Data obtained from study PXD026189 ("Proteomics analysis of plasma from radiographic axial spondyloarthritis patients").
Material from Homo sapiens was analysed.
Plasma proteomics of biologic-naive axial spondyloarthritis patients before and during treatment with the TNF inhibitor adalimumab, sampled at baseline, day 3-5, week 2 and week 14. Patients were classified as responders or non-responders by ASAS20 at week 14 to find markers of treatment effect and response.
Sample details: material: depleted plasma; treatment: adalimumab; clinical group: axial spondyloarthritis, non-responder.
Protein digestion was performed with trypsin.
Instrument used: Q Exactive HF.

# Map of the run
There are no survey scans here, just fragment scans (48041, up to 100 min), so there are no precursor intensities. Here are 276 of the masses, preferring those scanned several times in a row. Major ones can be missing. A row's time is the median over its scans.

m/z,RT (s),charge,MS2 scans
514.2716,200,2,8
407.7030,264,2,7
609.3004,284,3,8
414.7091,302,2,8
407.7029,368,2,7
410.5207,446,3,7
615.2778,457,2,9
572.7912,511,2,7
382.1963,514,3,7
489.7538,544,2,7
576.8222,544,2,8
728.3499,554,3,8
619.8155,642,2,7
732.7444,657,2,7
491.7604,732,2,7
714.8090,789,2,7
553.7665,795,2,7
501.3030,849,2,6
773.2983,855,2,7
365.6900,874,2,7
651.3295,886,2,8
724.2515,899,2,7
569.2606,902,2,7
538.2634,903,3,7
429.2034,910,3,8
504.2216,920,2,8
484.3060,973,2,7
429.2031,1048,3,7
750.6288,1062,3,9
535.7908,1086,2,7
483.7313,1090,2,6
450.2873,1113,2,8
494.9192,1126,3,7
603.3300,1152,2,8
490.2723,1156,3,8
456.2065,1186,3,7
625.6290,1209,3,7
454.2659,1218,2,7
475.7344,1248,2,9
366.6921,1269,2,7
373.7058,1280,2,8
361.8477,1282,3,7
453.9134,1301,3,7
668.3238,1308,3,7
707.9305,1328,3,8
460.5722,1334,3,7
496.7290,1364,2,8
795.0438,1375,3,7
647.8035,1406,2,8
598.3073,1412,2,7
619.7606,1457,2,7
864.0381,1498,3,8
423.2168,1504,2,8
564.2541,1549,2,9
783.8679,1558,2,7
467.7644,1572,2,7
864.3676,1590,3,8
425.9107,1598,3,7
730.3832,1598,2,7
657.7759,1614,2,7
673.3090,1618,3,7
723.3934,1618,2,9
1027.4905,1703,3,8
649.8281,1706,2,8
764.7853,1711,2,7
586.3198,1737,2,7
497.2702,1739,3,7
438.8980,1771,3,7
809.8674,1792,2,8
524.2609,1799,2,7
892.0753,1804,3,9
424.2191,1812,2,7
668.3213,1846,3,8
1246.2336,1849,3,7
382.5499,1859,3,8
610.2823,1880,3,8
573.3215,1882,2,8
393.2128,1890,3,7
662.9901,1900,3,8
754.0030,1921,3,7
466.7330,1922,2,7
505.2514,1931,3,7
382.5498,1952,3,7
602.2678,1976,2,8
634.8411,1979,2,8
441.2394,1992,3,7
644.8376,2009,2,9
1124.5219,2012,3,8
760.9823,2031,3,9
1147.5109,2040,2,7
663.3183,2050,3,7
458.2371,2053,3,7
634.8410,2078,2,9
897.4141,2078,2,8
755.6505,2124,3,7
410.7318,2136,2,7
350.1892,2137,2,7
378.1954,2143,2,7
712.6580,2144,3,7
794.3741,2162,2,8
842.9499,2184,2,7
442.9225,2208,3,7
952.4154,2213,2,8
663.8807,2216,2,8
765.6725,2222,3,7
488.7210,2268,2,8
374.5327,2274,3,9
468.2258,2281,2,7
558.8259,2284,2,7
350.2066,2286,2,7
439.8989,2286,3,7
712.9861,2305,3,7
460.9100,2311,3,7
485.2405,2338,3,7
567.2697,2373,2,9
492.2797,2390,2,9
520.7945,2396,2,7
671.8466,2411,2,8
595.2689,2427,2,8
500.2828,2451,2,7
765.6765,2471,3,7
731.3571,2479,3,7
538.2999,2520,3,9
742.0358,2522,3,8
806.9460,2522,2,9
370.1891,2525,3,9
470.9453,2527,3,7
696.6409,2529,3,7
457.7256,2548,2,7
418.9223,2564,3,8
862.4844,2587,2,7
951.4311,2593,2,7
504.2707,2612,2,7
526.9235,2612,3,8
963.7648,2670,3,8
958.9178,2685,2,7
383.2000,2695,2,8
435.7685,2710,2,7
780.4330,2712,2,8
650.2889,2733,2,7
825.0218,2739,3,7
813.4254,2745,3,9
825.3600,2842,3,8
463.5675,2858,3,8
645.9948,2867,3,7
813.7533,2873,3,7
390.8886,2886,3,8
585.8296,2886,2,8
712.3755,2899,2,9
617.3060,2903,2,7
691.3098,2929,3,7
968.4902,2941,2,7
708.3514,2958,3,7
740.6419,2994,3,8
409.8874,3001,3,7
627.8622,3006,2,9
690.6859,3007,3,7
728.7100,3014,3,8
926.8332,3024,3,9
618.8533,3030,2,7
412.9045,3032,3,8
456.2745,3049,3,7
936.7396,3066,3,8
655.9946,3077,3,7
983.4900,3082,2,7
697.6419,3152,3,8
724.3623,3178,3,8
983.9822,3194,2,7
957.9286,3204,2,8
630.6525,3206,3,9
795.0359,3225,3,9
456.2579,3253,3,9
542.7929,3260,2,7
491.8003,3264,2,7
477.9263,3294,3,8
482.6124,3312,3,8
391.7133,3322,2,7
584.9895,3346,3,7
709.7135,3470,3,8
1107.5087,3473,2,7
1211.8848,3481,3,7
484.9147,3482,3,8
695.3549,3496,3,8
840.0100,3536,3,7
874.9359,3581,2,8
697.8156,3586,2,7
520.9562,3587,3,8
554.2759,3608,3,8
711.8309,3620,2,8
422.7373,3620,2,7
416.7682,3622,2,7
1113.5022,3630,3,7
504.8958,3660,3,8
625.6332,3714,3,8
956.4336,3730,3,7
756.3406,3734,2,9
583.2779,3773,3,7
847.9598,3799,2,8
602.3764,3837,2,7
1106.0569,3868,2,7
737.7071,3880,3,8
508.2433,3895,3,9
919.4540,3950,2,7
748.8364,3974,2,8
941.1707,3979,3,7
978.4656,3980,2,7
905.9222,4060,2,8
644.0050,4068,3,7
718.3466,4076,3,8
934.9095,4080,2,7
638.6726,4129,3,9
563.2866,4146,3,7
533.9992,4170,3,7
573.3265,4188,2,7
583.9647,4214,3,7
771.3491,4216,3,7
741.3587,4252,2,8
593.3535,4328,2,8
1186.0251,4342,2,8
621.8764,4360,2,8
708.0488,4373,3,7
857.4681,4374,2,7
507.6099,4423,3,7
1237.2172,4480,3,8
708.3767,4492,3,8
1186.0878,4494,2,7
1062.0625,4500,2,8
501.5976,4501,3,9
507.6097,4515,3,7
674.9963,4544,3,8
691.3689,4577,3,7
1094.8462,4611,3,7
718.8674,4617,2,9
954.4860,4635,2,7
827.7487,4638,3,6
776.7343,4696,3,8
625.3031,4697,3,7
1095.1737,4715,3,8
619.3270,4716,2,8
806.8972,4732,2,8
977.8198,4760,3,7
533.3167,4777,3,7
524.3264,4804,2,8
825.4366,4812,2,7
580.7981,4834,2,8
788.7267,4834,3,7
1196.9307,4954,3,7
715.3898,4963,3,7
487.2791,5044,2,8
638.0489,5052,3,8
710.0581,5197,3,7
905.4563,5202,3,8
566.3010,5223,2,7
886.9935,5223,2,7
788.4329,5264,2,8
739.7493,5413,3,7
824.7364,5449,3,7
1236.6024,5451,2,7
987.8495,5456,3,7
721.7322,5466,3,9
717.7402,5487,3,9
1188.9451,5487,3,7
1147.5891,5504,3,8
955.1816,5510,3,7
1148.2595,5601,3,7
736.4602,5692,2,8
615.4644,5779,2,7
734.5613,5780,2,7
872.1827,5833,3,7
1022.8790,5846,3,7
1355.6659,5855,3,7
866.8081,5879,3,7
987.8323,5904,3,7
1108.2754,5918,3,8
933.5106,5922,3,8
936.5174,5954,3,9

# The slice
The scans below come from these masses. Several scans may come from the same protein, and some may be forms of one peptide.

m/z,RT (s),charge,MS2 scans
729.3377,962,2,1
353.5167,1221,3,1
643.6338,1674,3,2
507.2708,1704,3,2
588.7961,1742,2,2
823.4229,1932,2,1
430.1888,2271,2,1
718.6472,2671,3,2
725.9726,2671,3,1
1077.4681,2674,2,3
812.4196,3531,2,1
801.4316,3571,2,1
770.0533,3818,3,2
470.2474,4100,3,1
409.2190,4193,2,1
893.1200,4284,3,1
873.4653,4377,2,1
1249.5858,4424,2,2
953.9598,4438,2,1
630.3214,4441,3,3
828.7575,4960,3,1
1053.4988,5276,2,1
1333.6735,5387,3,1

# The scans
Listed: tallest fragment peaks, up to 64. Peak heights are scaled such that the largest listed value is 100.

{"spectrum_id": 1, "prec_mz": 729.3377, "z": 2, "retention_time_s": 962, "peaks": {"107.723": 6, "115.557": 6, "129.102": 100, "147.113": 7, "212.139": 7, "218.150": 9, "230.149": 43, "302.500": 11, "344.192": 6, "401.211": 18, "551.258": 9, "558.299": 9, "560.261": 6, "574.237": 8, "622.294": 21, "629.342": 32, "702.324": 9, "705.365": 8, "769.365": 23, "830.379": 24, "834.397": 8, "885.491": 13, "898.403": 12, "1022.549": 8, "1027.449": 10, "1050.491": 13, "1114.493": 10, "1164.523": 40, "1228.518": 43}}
Explained peaks:
551.26 y5
622.29 y6 +A
769.37 y7 +F
898.40 y8 +E
1027.45 y9 +E
1114.49 y10 +S
1228.52 y11 +N
230.15 b2 +TK
344.19 b3 +N
560.26 b5 +SE
558.30 y6-CH4SO
705.37 y7-CH4SO
1164.52 y11-CH4SO
212.14 b2-H2O
Putative IDs:
  TKNSEEFAAAM[+15.9949]SR (confidence 99%)
Probable second peptide in the scan: GTDYHKQPWQAK/2 at m/z 729.86, with y1 147.11, y2 218.15, y5 629.34, b7 830.38, y7 885.49, y8 1022.55

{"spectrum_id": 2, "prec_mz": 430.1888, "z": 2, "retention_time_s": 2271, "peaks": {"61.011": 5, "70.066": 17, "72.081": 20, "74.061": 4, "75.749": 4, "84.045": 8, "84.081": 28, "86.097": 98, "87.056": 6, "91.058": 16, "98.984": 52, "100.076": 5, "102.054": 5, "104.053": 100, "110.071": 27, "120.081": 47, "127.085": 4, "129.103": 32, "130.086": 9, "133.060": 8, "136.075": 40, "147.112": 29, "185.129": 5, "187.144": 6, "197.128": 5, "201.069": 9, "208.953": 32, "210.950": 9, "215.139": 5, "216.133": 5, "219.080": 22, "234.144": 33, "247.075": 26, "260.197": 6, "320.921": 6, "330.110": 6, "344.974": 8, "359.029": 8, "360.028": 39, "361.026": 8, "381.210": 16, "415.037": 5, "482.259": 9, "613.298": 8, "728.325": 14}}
Explained peaks:
147.11 y1 +K
234.14 y2 +S
381.21 y3 +F
482.26 y4 +T
613.30 y5 +M
728.33 y6 +D
247.08 b2 +MD
129.10 y1-H2O
130.09 y1-NH3
216.13 y2-H2O
219.08 a2
74.06 immonium T
84.08 immonium K-NH3
104.05 immonium M
120.08 immonium F
Putative IDs:
  MDMTFSK (confidence 99%)

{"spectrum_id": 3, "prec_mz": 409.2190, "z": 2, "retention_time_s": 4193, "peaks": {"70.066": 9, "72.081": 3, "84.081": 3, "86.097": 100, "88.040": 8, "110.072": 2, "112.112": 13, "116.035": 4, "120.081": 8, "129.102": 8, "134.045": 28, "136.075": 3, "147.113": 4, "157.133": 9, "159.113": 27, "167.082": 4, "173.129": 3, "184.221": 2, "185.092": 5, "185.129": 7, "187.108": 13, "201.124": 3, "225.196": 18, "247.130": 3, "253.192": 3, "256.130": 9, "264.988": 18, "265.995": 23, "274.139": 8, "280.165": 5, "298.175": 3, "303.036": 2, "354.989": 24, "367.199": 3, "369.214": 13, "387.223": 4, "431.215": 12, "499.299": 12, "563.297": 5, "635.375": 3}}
Explained peaks:
134.05 y1 +D
247.13 y2 +L
431.22 y4 +PS
187.11 b2 +SV
274.14 b3 +S
387.22 b4 +L
116.04 y1-H2O
256.13 b3-H2O
369.21 b4-H2O
159.11 a2
167.08 int. PS-H2O
173.13 int. SL-CO
185.09 int. PS
201.12 int. SL
280.17 int. SLP-H2O
298.18 int. SLP
70.07 immonium P
72.08 immonium V
86.10 immonium L/I
88.04 immonium D
Putative IDs:
  SVSLPSLD (confidence 98%)

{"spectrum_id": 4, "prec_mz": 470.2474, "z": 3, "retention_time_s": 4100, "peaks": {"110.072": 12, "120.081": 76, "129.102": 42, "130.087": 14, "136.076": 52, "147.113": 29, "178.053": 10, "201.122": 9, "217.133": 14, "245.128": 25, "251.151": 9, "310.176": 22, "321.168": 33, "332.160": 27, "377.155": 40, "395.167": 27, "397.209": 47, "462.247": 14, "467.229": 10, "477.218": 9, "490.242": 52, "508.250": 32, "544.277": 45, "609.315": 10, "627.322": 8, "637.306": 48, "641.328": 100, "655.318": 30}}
Explained peaks:
147.11 y1 +K
310.18 y2 +Y
397.21 y3 +S
544.28 y4 +F
641.33 y5 +P
321.17 y5 2+
395.17 b3 +EQH
508.25 b4 +L
655.32 b5 +F
129.10 y1-H2O
130.09 y1-NH3
377.16 b3-H2O
490.24 b4-H2O
637.31 b5-H2O
627.32 a5
217.13 int. PF-CO
245.13 int. PF
251.15 int. HL
332.16 int. PFS
110.07 immonium H
120.08 immonium F
136.08 immonium Y
Putative IDs:
  EQHLFLPFSYK (confidence 99%)

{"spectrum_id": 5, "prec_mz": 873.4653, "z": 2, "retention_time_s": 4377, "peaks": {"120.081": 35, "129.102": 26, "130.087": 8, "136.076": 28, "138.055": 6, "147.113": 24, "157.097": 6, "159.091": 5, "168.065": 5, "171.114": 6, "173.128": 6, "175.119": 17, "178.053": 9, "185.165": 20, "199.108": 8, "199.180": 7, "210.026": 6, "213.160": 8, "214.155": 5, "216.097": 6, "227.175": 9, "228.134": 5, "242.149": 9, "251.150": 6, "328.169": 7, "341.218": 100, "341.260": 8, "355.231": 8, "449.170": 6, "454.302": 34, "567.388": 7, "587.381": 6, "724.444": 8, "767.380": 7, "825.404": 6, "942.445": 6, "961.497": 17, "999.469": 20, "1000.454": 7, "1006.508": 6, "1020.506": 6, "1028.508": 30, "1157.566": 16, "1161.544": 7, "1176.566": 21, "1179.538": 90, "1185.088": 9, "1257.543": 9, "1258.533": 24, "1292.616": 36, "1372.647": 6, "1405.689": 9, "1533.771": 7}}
Explained peaks:
147.11 y1 +K
1179.54 y9
1292.62 y10 +L
1405.69 y11 +I
1533.77 y12 +Q
213.16 b2 +IV
341.22 b3 +Q
454.30 b4 +I
567.39 b5 +L
129.10 y1-H2O
130.09 y1-NH3
1161.54 y9-H2O
185.17 a2
199.18 int. IL-CO
214.16 int. QI-CO
227.18 int. IL
228.13 int. VQ
242.15 int. QI
355.23 int. QIL
159.09 immonium W
Putative IDs:
  IVQILPWEQNEQVK plus a sodium ion in place of a proton (+21.982 Da), site not determined (confidence 40%)

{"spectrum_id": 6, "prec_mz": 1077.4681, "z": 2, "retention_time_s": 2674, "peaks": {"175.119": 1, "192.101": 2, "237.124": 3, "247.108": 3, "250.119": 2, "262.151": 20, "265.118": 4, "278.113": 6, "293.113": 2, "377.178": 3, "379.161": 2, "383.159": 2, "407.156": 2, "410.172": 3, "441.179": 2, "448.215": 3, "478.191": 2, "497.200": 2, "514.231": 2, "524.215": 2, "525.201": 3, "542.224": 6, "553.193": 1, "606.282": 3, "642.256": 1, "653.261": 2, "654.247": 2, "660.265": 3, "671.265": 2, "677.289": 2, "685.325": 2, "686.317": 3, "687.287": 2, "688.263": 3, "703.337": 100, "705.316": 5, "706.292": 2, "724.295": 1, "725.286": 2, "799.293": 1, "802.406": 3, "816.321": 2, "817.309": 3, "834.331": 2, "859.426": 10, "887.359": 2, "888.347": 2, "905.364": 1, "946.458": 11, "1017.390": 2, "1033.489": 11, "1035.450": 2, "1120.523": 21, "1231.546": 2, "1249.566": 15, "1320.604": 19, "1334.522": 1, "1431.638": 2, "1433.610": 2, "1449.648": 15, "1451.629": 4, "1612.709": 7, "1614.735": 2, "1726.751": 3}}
Explained peaks:
175.12 y1 +R
262.15 y2 +S
377.18 y3 +D
448.22 y4 +A
606.28 y6 +GT
703.34 y7 +P
802.41 y8 +V
859.43 y9 +G
946.46 y10 +S
1033.49 y11 +S
1120.52 y12 +S
1249.57 y13 +E
1320.60 y14 +A
1449.65 y15 +E
1612.71 y16 +Y
1726.75 y17 +N
265.12 b2 +YT
542.22 b4 +YN
834.33 b6 +YE
905.36 b7 +A
685.33 y7-H2O
686.32 y7-NH3
1231.55 y13-H2O
1431.64 y15-H2O
247.11 b2-H2O
410.17 b3-H2O
524.22 b4-H2O
525.20 b4-NH3
688.26 b5-NH3
816.32 b6-H2O
817.31 b6-NH3
887.36 b7-H2O
888.35 b7-NH3
1017.39 b8-NH3
1334.52 b12-H2O
237.12 a2
514.23 a4
250.12 int. YN-CO
278.11 int. YN
293.11 int. YE
379.16 int. TYN
407.16 int. NYE
441.18 int. YNY
478.19 int. NYEA
Putative IDs:
  YTYNYEAESSSGVPGTADSR (confidence 99%)

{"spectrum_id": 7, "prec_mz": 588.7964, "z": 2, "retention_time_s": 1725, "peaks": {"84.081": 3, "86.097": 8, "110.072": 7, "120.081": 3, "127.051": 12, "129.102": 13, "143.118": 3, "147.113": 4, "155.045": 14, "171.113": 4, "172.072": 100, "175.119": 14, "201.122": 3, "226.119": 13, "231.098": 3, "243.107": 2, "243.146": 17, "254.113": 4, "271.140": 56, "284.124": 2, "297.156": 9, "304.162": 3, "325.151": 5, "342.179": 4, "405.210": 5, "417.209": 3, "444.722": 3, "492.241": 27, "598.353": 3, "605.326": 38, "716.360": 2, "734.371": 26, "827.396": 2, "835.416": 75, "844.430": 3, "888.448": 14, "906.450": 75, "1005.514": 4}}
Explained peaks:
175.12 y1 +R
304.16 y2 +E
405.21 y3 +T
492.24 y4 +S
605.33 y5 +I
734.37 y6 +E
835.42 y7 +T
906.45 y8 +A
1005.51 y9 +V
172.07 b2 +GN
271.14 b3 +V
342.18 b4 +A
716.36 y6-H2O
888.45 y8-H2O
444.72 y8-H2O 2+
155.05 b2-NH3
254.11 b3-NH3
325.15 b4-NH3
243.15 a3
143.12 int. VA-CO
171.11 int. VA
201.12 int. IS
231.10 int. TE
86.10 immonium L/I
Putative IDs:
  GNVATEISTER (confidence 99%)

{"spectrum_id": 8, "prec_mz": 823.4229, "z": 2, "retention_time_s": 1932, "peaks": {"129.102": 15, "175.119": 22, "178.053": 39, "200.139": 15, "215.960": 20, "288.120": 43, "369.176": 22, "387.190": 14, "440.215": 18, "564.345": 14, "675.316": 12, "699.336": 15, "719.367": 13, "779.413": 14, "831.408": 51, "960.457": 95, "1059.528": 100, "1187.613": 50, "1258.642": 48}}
Explained peaks:
175.12 y1 +R
675.32 y5
831.41 y7 +GV
960.46 y8 +Q[+0.9840]
1059.53 y9 +V
1187.61 y10 +K
1258.64 y11 +A
288.12 b3 +ADT
387.19 b4 +V
369.18 b4-H2O
440.22 b5-H2O
200.14 int. AK
Putative IDs:
  ADTVAKVQ[+0.9840]GVEFSHR at M+1 (confidence 70%)

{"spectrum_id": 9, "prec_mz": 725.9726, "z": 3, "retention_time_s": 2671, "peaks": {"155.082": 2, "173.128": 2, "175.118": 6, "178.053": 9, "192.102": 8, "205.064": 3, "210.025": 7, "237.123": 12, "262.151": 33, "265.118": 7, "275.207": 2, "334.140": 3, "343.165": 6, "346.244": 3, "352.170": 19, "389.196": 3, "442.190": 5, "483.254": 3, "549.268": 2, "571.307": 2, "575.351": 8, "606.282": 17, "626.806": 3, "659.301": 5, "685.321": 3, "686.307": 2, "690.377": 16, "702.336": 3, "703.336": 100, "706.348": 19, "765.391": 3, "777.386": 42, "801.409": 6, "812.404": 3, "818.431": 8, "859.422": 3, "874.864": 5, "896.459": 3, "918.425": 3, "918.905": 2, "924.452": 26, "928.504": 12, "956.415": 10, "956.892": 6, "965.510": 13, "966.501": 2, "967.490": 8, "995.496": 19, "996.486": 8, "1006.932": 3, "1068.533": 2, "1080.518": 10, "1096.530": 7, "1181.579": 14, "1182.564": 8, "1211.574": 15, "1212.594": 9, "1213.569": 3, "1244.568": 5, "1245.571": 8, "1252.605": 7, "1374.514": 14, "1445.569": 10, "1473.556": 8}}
Relative to scan 6, this peptide measures about 21.97 Da heavier. Recurring here: scan 6's b2, y1, y2, y6, y7 and y9.
Explained peaks:
175.12 y1 +R
262.15 y2 +S
549.27 y5 +TAD
606.28 y6 +G
703.34 y7 +P
352.17 y7 2+
859.42 y9 +GV
874.86 y17 2+
956.42 y18 2+ +Y
1006.93 y19 2+ +T
265.12 b2 +YT
1374.51 b12
1473.56 b13 +V
685.32 y7-H2O
686.31 y7-NH3
343.17 y7-H2O 2+
237.12 a2
155.08 int. PG
442.19 int. PGTAD
Putative IDs:
  YTYNYEAESSSGVPGTADSR + a sodium ion in place of a proton (+21.982 Da) (site open) (confidence 90%)

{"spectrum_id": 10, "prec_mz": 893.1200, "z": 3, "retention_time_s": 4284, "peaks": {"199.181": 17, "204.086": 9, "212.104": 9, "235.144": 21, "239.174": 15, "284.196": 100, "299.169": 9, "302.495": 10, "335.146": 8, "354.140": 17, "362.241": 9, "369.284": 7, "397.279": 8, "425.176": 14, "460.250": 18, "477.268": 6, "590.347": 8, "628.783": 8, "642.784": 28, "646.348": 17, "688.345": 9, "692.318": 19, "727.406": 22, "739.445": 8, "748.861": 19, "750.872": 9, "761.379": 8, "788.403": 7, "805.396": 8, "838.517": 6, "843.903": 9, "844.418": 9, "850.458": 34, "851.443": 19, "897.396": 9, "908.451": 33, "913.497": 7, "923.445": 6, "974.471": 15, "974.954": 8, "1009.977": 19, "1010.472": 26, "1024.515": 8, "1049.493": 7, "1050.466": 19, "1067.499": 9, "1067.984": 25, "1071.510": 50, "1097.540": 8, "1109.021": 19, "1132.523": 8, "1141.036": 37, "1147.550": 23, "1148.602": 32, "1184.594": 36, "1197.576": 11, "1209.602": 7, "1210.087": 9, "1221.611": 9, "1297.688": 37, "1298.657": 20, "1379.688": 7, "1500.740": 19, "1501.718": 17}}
Explained peaks:
362.24 y3 +SKK
477.27 y4 +D
590.35 y5 +L
727.41 y6 +H
913.50 y8 +SV
1500.74 y14
750.87 y14 2+
843.90 y15 2+ +W
974.47 y18 2+ +SSS
1009.98 y19 2+ +A
1067.50 y20 2+ +D
1141.04 y21 2+ +F
1197.58 y22 2+ +I
284.20 b3 +GLL
397.28 b4 +I
1109.02 y21-CH4SO 2+
1132.52 y21-NH3 2+
369.28 a4
1010.47 y19 2+ isotope
Putative IDs:
  GLLIFDASSSWGPQM[+15.9949]SASVHLDSKK (confidence 90%)
Probable second peptide in the scan: YVSHFETEGPHVLLYFDSVPTSR/3 at m/z 894.10, with y4 460.25, y6 646.35, y7 761.38, y9 1071.51, y10 1184.59

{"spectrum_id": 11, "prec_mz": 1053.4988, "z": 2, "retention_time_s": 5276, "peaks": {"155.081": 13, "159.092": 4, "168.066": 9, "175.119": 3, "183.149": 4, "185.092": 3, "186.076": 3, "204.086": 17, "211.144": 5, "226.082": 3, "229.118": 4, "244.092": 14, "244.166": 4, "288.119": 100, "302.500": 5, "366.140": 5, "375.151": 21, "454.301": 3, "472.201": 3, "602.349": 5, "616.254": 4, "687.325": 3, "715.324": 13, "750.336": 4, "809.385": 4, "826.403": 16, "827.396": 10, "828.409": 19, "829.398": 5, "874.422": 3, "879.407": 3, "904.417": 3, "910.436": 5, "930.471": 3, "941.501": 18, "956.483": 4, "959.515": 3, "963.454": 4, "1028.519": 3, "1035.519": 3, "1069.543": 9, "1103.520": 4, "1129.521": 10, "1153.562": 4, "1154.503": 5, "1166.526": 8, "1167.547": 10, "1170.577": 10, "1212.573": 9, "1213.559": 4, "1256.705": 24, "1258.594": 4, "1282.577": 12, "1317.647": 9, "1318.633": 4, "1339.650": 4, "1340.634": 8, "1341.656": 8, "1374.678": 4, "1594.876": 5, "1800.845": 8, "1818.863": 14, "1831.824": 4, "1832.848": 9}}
Explained peaks:
288.12 y3 +PGD
375.15 y4 +S
616.25 b5
715.32 b6 +V
828.41 b7 +L
941.50 b8 +L
1069.54 b9 +Q
1317.65 b11 +TF
1818.86 b16
1153.56 b10-NH3
1800.85 b16-H2O
687.33 a6
454.30 int. VLLQ
472.20 int. DQEV
Putative IDs:
  DKDQEVLLQTFLDDASPGD (confidence 90%)

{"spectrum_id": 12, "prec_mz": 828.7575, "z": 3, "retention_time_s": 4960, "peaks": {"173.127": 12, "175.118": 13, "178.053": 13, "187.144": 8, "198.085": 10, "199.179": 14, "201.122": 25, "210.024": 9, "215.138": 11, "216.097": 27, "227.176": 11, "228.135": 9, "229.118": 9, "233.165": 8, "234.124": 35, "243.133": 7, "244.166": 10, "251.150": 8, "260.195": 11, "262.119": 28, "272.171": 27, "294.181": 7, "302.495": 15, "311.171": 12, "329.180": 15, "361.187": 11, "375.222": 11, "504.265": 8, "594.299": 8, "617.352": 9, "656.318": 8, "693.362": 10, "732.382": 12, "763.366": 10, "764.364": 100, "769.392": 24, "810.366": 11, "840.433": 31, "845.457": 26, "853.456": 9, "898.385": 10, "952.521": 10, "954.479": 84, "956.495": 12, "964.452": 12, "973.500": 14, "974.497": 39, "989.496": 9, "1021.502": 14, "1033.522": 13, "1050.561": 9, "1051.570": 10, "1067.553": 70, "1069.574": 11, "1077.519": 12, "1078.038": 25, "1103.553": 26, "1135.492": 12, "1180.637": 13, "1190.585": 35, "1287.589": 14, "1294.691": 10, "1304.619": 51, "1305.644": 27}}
Explained peaks:
260.20 y2 +LK
375.22 y3 +D
504.27 y4 +Q[+0.9840]
617.35 y5 +I
732.38 y6 +D
845.46 y7 +L
974.50 y8 +E
1103.55 y9 +E
1190.59 y10 +S
1304.62 y11 +N
262.12 b2 +NF
361.19 b3 +V
656.32 b6 +ASH
769.39 b7 +I
840.43 b8 +A
954.48 b9 +N
1067.55 b10 +I
1180.64 b11 +L
1294.69 b12 +N
956.50 y8-H2O
1287.59 y11-NH3
234.12 a2
199.18 int. IL-CO
201.12 int. LD-CO
215.14 int. EL-CO
227.18 int. IL
228.14 int. NI
229.12 int. LD
243.13 int. EL
251.15 int. HI
Putative IDs:
  NFVASHIANILNSEELDIQ[+0.9840]DLK (confidence 99%)

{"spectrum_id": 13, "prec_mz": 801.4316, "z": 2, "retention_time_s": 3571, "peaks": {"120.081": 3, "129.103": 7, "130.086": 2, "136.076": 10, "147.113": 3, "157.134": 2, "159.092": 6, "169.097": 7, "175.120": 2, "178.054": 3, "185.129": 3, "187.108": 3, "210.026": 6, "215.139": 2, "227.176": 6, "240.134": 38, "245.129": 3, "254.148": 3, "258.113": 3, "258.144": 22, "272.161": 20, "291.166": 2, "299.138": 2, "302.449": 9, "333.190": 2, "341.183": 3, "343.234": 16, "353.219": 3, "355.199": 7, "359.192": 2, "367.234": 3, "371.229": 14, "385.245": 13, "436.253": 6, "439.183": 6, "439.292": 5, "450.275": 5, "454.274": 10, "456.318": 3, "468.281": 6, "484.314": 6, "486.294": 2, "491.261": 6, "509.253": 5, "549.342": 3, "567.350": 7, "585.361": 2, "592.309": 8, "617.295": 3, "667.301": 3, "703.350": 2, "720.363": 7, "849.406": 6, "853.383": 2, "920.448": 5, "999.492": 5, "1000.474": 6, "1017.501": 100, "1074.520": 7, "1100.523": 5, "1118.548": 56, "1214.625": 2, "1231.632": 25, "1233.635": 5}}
Explained peaks:
147.11 y1 +K
333.19 y2 +W
491.26 y4 +GT
592.31 y5 +T
720.36 y6 +Q
849.41 y7 +E
920.45 y8 +A
1017.50 y9 +P
509.25 y9 2+
1118.55 y10 +T
1231.63 y11 +L
187.11 b2 +VS
258.14 b3 +A
371.23 b4 +L
484.31 b5 +L
585.36 b6 +T
129.10 y1-H2O
130.09 y1-NH3
999.49 y9-H2O
1000.47 y9-NH3
169.10 b2-H2O
240.13 b3-H2O
353.22 b4-H2O
567.35 b6-H2O
343.23 a4
456.32 a5
157.13 int. AL-CO
185.13 int. AL
215.14 int. LT
227.18 int. LL
254.15 int. SAL-H2O
272.16 int. SAL
385.25 int. SALL
159.09 immonium W
Putative IDs:
  VSALLTPAEQTGTWK (confidence 99%)

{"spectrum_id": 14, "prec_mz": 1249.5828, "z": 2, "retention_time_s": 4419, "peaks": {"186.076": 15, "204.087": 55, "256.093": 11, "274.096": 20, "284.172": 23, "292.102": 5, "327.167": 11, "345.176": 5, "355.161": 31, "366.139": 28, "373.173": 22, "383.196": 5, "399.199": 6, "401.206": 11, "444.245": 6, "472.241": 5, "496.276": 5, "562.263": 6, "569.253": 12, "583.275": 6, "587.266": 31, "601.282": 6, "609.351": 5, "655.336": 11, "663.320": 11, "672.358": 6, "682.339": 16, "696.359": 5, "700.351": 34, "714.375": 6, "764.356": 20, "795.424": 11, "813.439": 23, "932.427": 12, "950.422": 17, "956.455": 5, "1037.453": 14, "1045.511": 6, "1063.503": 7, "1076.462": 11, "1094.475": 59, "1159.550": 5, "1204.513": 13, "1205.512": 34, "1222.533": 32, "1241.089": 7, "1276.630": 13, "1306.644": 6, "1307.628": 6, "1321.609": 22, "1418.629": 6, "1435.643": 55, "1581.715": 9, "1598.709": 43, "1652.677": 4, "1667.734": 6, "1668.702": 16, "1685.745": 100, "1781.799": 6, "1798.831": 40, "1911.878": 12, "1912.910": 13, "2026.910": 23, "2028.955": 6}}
Explained peaks:
284.17 y2 +HK
399.20 y3 +D
562.26 y4 +Y
764.36 y6 +TT
950.42 y8 +GE
1037.45 y9 +S
1094.48 y10 +G
1222.53 y11 +Q
1321.61 y12 +V
1435.64 y13 +N
1598.71 y14 +Y
1685.75 y15 +S
1798.83 y16 +L
956.46 y17 2+ +L
1063.50 y19 2+ +VD
373.17 b4
472.24 b5 +V
587.27 b6 +D
700.35 b7 +L
813.44 b8 +L
1276.63 b12
1076.46 y10-H2O
1204.51 y11-H2O
1205.51 y11-NH3
1418.63 y13-NH3
1667.73 y15-H2O
1668.70 y15-NH3
1781.80 y16-NH3
256.09 b3-H2O
355.16 b4-H2O
569.25 b6-H2O
682.34 b7-H2O
795.42 b8-H2O
1045.51 b10-H2O
345.18 a4
444.25 a5
672.36 a7
401.21 int. DSVV
Putative IDs:
  ADSVVDLLSYNVQGSGETTYDHK (confidence 99%)

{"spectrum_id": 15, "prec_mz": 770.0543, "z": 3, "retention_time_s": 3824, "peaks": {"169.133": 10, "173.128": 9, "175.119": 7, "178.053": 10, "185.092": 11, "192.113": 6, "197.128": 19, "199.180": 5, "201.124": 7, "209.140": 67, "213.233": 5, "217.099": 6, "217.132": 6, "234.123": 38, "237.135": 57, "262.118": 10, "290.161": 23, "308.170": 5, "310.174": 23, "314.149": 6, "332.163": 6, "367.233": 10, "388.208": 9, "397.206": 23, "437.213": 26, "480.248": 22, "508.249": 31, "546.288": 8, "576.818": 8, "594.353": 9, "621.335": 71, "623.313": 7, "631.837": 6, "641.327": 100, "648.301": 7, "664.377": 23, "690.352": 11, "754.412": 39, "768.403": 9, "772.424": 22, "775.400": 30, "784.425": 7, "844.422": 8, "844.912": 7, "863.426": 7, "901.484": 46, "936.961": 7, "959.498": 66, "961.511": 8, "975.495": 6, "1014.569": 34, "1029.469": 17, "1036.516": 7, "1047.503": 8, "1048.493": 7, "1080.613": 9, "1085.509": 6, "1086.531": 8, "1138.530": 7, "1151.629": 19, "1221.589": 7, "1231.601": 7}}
Against scan 4, the neutral mass is about 899.42 Da heavier. Shared peaks include that scan's y2, y3 and y5.
Explained peaks:
310.17 y2 +YK
397.21 y3 +S
641.33 y5 +PF
754.41 y6 +L
901.48 y7 +F
1014.57 y8 +L
1151.63 y9 +H
844.42 y13 2+
1036.52 y17 2+
237.14 b2 +HV
308.17 b3 +A
437.21 b4 +E
508.25 b5 +A
621.34 b6 +I
1029.47 b9 +C[+47.9847]KE
623.31 y5-H2O
631.84 y10-NH3 2+
290.16 b3-H2O
209.14 a2
314.15 int. PFS-H2O
332.16 int. PFS
Putative IDs:
  HVAEAIC[+47.9847]KEQHLFLPFSYK (confidence 80%)

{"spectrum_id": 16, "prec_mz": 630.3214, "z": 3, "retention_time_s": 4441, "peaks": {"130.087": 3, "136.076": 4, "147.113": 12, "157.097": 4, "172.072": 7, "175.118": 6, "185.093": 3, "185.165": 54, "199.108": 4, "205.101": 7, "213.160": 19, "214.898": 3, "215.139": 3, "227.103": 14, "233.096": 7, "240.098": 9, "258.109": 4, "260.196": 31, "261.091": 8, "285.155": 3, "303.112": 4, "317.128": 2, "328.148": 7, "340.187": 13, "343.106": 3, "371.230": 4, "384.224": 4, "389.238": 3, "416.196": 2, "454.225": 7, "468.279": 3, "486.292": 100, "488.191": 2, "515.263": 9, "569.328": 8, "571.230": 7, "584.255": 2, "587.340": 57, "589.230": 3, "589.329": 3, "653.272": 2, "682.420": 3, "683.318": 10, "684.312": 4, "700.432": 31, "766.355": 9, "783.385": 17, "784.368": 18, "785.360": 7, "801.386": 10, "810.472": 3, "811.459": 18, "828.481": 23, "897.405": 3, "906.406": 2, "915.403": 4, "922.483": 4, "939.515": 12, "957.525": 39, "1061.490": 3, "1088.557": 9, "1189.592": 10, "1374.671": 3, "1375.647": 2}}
Explained peaks:
147.11 y1 +K
260.20 y2 +L
389.24 y3 +E
486.29 y4 +P
587.34 y5 +T
700.43 y6 +L
828.48 y7 +Q
957.53 y8 +E
1088.56 y9 +M
213.16 b2 +VI
384.22 b4 +GN
515.26 b5 +M
801.39 b8 +GQT
130.09 y1-NH3
371.23 y3-H2O
468.28 y4-H2O
569.33 y5-H2O
682.42 y6-H2O
810.47 y7-H2O
811.46 y7-NH3
939.52 y8-H2O
683.32 b7-NH3
783.39 b8-H2O
784.37 b8-NH3
915.40 b9-NH3
185.17 a2
172.07 int. GN
199.11 int. TP
205.10 int. TM-CO
215.14 int. LT
227.10 int. PE
233.10 int. TM
240.10 int. EQ-H2O
258.11 int. EQ
261.09 int. ME
285.16 int. IGN
303.11 int. GNM
317.13 int. MGQ
328.15 int. TPE
340.19 int. PEL
416.20 int. IGNM
Putative IDs:
  VIGNMGQTMEQLTPELK (confidence 99%)

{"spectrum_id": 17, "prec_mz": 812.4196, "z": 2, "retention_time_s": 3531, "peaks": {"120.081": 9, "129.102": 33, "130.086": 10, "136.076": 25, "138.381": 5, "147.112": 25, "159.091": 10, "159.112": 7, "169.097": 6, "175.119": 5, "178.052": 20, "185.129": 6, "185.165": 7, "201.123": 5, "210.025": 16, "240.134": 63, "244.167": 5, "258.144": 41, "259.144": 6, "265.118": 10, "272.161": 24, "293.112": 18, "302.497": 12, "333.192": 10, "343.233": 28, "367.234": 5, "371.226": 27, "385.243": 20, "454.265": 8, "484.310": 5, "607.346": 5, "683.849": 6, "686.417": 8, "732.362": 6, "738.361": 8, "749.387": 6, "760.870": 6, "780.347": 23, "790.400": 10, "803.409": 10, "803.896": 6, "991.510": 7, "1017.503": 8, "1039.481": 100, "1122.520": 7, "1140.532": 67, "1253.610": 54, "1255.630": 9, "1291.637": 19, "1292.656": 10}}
Explained peaks:
147.11 y1 +K
333.19 y2 +W
1039.48 y9
1140.53 y10 +T
1253.61 y11 +L
683.85 y12 2+ +L
258.14 b3 +VSA
371.23 b4 +L
484.31 b5 +L
1291.64 b13
129.10 y1-H2O
130.09 y1-NH3
1122.52 y10-H2O
169.10 b2-H2O
240.13 b3-H2O
159.11 a2
343.23 a4
803.41 p-H2O 2+
803.90 p-NH3 2+
185.13 int. AL
272.16 int. SAL
385.24 int. SALL
159.09 immonium W
Putative IDs:
  VSALLTPAEQTGTWK and a sodium ion in place of a proton (+21.982 Da), position not fixed by the fragments (confidence 40%)

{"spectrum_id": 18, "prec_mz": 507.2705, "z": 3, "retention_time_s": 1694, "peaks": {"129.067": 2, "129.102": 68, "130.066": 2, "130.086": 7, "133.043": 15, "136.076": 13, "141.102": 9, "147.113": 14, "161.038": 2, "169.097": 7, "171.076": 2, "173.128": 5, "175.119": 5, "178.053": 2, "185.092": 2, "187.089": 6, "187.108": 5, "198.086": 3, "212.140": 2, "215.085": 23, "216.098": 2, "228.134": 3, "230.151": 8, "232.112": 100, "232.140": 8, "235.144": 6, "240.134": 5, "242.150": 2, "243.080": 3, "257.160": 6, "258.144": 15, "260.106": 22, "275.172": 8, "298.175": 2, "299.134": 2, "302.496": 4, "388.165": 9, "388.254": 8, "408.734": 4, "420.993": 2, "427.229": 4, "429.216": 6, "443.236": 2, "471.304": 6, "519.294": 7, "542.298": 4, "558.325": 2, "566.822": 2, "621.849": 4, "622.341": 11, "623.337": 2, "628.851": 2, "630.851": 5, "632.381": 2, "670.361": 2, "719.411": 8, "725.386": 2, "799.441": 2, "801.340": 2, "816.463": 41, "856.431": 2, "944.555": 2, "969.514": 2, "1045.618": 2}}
Explained peaks:
147.11 y1 +K
275.17 y2 +Q
388.25 y3 +I
519.29 y4 +M
632.38 y5 +L
719.41 y6 +S
816.46 y7 +P
408.73 y7 2+
944.56 y8 +K
566.82 y10 2+ +ST
630.85 y11 2+ +Q
260.11 b2 +C[+57.0215]V
388.17 b3 +Q
129.10 y1-H2O
130.09 y1-NH3
257.16 y2-H2O
258.14 y2-NH3
799.44 y7-NH3
621.85 y11-H2O 2+
622.34 y11-NH3 2+
133.04 a1
232.11 a2
185.09 int. PS
198.09 int. QS-H2O
212.14 int. TK-H2O
216.10 int. QS
228.13 int. VQ
230.15 int. TK
242.15 int. IQ
298.18 int. PSL
429.22 int. PSLM
542.30 int. PSLMI
670.36 int. PSLMIQ
Putative IDs:
  C[+57.0215]VQSTKPSLMIQK (confidence 99%)

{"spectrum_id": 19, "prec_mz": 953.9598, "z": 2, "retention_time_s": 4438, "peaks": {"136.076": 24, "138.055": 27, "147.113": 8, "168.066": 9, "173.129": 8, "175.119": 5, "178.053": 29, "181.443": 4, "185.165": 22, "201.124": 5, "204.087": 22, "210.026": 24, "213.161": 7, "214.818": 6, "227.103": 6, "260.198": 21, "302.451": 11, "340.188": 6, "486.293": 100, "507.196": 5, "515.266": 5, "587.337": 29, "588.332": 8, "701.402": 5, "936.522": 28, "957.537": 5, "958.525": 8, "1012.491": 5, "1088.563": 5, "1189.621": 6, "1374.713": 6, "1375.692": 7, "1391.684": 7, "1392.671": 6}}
Compared with scan 16, this peptide measures about 17.96 Da heavier. Recurring here: scan 16's b2, y1, y2, y4, y5, y8 and y9.
Explained peaks:
147.11 y1 +K
260.20 y2 +L
486.29 y4 +PE
587.34 y5 +T
957.54 y8 +EQL
1088.56 y9 +M
1189.62 y10 +T
1375.69 y12 +GQ[+0.9840]
213.16 b2 +VI
185.17 a2
227.10 int. PE
340.19 int. PEL
Putative IDs:
  VIGN[+0.9840]M[+15.9949]GQ[+0.9840]TMEQLTPELK (confidence 85%)
  VIGN[+0.9840]M[+15.9949]GQTMEQLTPELK at M+1 (confidence 5%)
The extra dalton could be deamidation or an isotope peak.

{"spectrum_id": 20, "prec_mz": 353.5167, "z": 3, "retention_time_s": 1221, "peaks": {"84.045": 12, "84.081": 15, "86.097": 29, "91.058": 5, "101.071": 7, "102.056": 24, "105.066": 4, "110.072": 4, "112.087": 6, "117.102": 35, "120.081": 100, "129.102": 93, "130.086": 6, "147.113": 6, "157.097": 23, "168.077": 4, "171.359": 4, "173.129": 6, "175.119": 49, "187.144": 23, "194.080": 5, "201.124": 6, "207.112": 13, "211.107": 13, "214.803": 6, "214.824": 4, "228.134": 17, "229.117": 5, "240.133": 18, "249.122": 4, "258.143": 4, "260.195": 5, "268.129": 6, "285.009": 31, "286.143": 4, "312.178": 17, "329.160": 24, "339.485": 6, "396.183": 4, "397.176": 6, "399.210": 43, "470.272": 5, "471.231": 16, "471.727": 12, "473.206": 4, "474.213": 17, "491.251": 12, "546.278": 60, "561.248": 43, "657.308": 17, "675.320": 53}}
Explained peaks:
175.12 y1 +R
312.18 y2 +H
399.21 y3 +S
546.28 y4 +F
675.32 y5 +E
228.13 b2 +VQ
657.31 y5-H2O
329.16 y5-H2O 2+
471.23 y8-H2O 2+
471.73 y8-NH3 2+
211.11 b2-NH3
268.13 b3-NH3
129.10 int. GV-CO
157.10 int. GV
201.12 int. VE-CO
229.12 int. VE
84.05 immonium E-H2O
101.07 immonium Q
102.06 immonium E
110.07 immonium H
112.09 immonium R-NH3
120.08 immonium F
Putative IDs:
  VQGVEFSHR (confidence 99%)

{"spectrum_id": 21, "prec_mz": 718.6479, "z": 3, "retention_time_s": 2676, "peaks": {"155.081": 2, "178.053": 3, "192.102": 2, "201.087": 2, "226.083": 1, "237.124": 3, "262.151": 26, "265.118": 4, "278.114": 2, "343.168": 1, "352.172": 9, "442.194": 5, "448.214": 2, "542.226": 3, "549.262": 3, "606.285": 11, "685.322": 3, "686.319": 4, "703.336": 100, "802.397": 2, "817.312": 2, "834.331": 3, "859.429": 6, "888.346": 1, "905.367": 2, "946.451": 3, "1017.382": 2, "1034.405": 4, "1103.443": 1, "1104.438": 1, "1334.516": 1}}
The same neutral mass as scan 6, at another charge and at about the same time. The peaks in common include that scan's b7, y2, y4, y6, y7, y8, y9 and y10.
Explained peaks:
262.15 y2 +SR
448.21 y4 +AD
549.26 y5 +T
606.29 y6 +G
703.34 y7 +P
352.17 y7 2+
802.40 y8 +V
859.43 y9 +G
946.45 y10 +S
265.12 b2 +YT
542.23 b4 +YN
834.33 b6 +YE
905.37 b7 +A
1034.41 b8 +E
685.32 y7-H2O
343.17 y7-H2O 2+
888.35 b7-NH3
1017.38 b8-NH3
1334.52 b12-H2O
237.12 a2
155.08 int. PG
201.09 int. EA
278.11 int. YN
442.19 int. PGTAD
Putative IDs:
  YTYNYEAESSSGVPGTADSR (confidence 99%)

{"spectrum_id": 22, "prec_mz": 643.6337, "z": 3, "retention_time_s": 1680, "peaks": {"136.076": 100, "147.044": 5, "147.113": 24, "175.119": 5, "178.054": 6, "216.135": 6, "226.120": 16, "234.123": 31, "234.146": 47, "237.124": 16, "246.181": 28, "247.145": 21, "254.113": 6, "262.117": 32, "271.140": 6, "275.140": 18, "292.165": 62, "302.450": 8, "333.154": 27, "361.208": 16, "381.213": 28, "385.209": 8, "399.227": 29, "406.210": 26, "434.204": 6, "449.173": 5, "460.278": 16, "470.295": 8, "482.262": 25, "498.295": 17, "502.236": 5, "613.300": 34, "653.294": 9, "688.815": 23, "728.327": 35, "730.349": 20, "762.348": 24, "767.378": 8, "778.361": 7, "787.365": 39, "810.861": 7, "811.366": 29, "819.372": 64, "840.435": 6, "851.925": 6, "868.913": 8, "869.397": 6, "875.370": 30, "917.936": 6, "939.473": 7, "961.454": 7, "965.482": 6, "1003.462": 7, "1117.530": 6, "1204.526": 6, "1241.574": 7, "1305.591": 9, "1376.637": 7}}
Compared with scan 2, the neutral mass is about 1069.52 Da heavier. Shared peaks include scan 2's y1, y2, y3, y4, y5 and y6.
Explained peaks:
147.11 y1 +K
234.15 y2 +S
381.21 y3 +F
482.26 y4 +T
613.30 y5 +M
728.33 y6 +D
875.37 y7 +M[+15.9949]
1003.46 y8 +K
502.24 y8 2+
1204.53 y10 +SN
1305.59 y11 +T
653.29 y11 2+
1376.64 y12 +A
688.82 y12 2+
762.35 y13 2+ +F
819.37 y14 2+ +N
292.17 b2 +YK
406.21 b3 +N
216.14 y2-H2O
811.37 y7-CH4SO
730.35 y13-CH4SO 2+
810.86 y14-NH3 2+
275.14 b2-NH3
234.12 int. NF-CO
262.12 int. NF
333.15 int. NFA
434.20 int. NFAT
136.08 immonium Y
Putative IDs:
  YKNFATSNKM[+15.9949]DMTFSK (confidence 99%)

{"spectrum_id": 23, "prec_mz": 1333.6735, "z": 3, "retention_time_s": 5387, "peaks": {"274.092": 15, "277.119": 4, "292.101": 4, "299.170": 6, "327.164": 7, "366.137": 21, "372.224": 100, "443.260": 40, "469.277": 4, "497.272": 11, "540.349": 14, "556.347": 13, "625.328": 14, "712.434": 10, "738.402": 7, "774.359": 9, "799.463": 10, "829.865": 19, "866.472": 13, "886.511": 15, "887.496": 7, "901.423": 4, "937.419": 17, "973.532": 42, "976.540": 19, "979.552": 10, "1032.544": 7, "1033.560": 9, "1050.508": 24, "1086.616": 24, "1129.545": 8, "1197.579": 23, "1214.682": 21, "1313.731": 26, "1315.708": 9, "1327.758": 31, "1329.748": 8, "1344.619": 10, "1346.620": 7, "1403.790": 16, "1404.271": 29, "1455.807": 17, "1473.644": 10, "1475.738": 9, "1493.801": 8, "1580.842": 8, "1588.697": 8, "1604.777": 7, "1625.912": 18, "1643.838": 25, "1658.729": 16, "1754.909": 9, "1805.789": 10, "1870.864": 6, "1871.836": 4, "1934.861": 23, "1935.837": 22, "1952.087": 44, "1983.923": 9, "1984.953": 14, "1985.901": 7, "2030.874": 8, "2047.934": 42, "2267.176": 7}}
Explained peaks:
372.22 y4
443.26 y5 +A
556.35 y6 +I
712.43 y8 +GV
799.46 y9 +S
886.51 y10 +S
973.53 y11 +S
1086.62 y12 +I
1214.68 y13 +Q
1327.76 y14 +L
1455.81 y15 +Q
1625.91 y17 +GL
1952.09 y21
976.54 y21 2+
774.36 b6
937.42 b7 +Y
1050.51 b8 +I
1197.58 b9 +F
1344.62 b10 +M[+15.9949]
1473.64 b11 +E
1658.73 b13 +NA
829.87 b13 2+
1805.79 b14 +F
1934.86 b15 +E
2047.93 b16 +L
1983.92 b16-CH4SO
2030.87 b16-NH3
277.12 int. FE
299.17 int. GLQ
327.16 int. PTGA
497.27 int. PTGAGL
Putative IDs:
  NDFFLHYIFM[+15.9949]ENAFELPTGAGLQLQISSSGVIAPGAK (confidence 99%)

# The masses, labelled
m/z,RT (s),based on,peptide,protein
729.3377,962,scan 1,TKNSEEFAAAM[+15.9949]SR,APOB
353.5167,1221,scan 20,VQGVEFSHR,APOB
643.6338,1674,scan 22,YKNFATSNKM[+15.9949]DMTFSK,APOB
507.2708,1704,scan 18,C[+57.0215]VQSTKPSLMIQK,APOB
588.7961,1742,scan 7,GNVATEISTER,APOB
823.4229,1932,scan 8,ADTVAKVQ[+0.9840]GVEFSHR at M+1 (uncertain),"APOB, if the peptide is right"
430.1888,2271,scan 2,MDMTFSK,APOB
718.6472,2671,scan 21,YTYNYEAESSSGVPGTADSR,APOB
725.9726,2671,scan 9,YTYNYEAESSSGVPGTADSR with a sodium ion in place of a proton (+21.982 Da); the site is not settled,APOB
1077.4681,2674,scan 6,YTYNYEAESSSGVPGTADSR,APOB
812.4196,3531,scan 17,VSALLTPAEQTGTWK + a sodium ion in place of a proton (+21.982 Da) (site open) (only a guess),"APOB, if the peptide is right"
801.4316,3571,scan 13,VSALLTPAEQTGTWK,APOB
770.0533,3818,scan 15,HVAEAIC[+47.9847]KEQHLFLPFSYK (uncertain),"APOB, if the peptide is right"
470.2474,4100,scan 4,EQHLFLPFSYK,APOB
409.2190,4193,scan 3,SVSLPSLD,APOB
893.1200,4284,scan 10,GLLIFDASSSWGPQM[+15.9949]SASVHLDSKK,APOB
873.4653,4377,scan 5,IVQILPWEQNEQVK with a sodium ion in place of a proton (+21.982 Da) (unlocalised) (only a guess),"APOB, if the peptide is right"
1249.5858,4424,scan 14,ADSVVDLLSYNVQGSGETTYDHK,APOB
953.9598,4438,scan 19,VIGN[+0.9840]M[+15.9949]GQ[+0.9840]TMEQLTPELK,APOB
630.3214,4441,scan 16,VIGNMGQTMEQLTPELK,APOB
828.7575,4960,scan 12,NFVASHIANILNSEELDIQ[+0.9840]DLK,APOB
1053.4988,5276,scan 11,DKDQEVLLQTFLDDASPGD,APOB
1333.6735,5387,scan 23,NDFFLHYIFM[+15.9949]ENAFELPTGAGLQLQISSSGVIAPGAK,APOB

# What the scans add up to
- Scans 1, 2, 3, 4, 6, 7, 9, 10, 11, 12, 13, 14, 16, 18, 19, 20, 21, 22 and 23: 16 peptides of Apolipoprotein B-100 (APOB, P04114). These scans cover residues 52-71, 116-128, 197-207, 263-273, 491-507, 513-525, 538-556, 591-612, 642-649, 823-859, 1393-1415, 1451-1475, 1578-1593, 1859-1867 and 1968-1982 of its 4563 residues. Scans 5, 8, 15 and 17 may belong here too.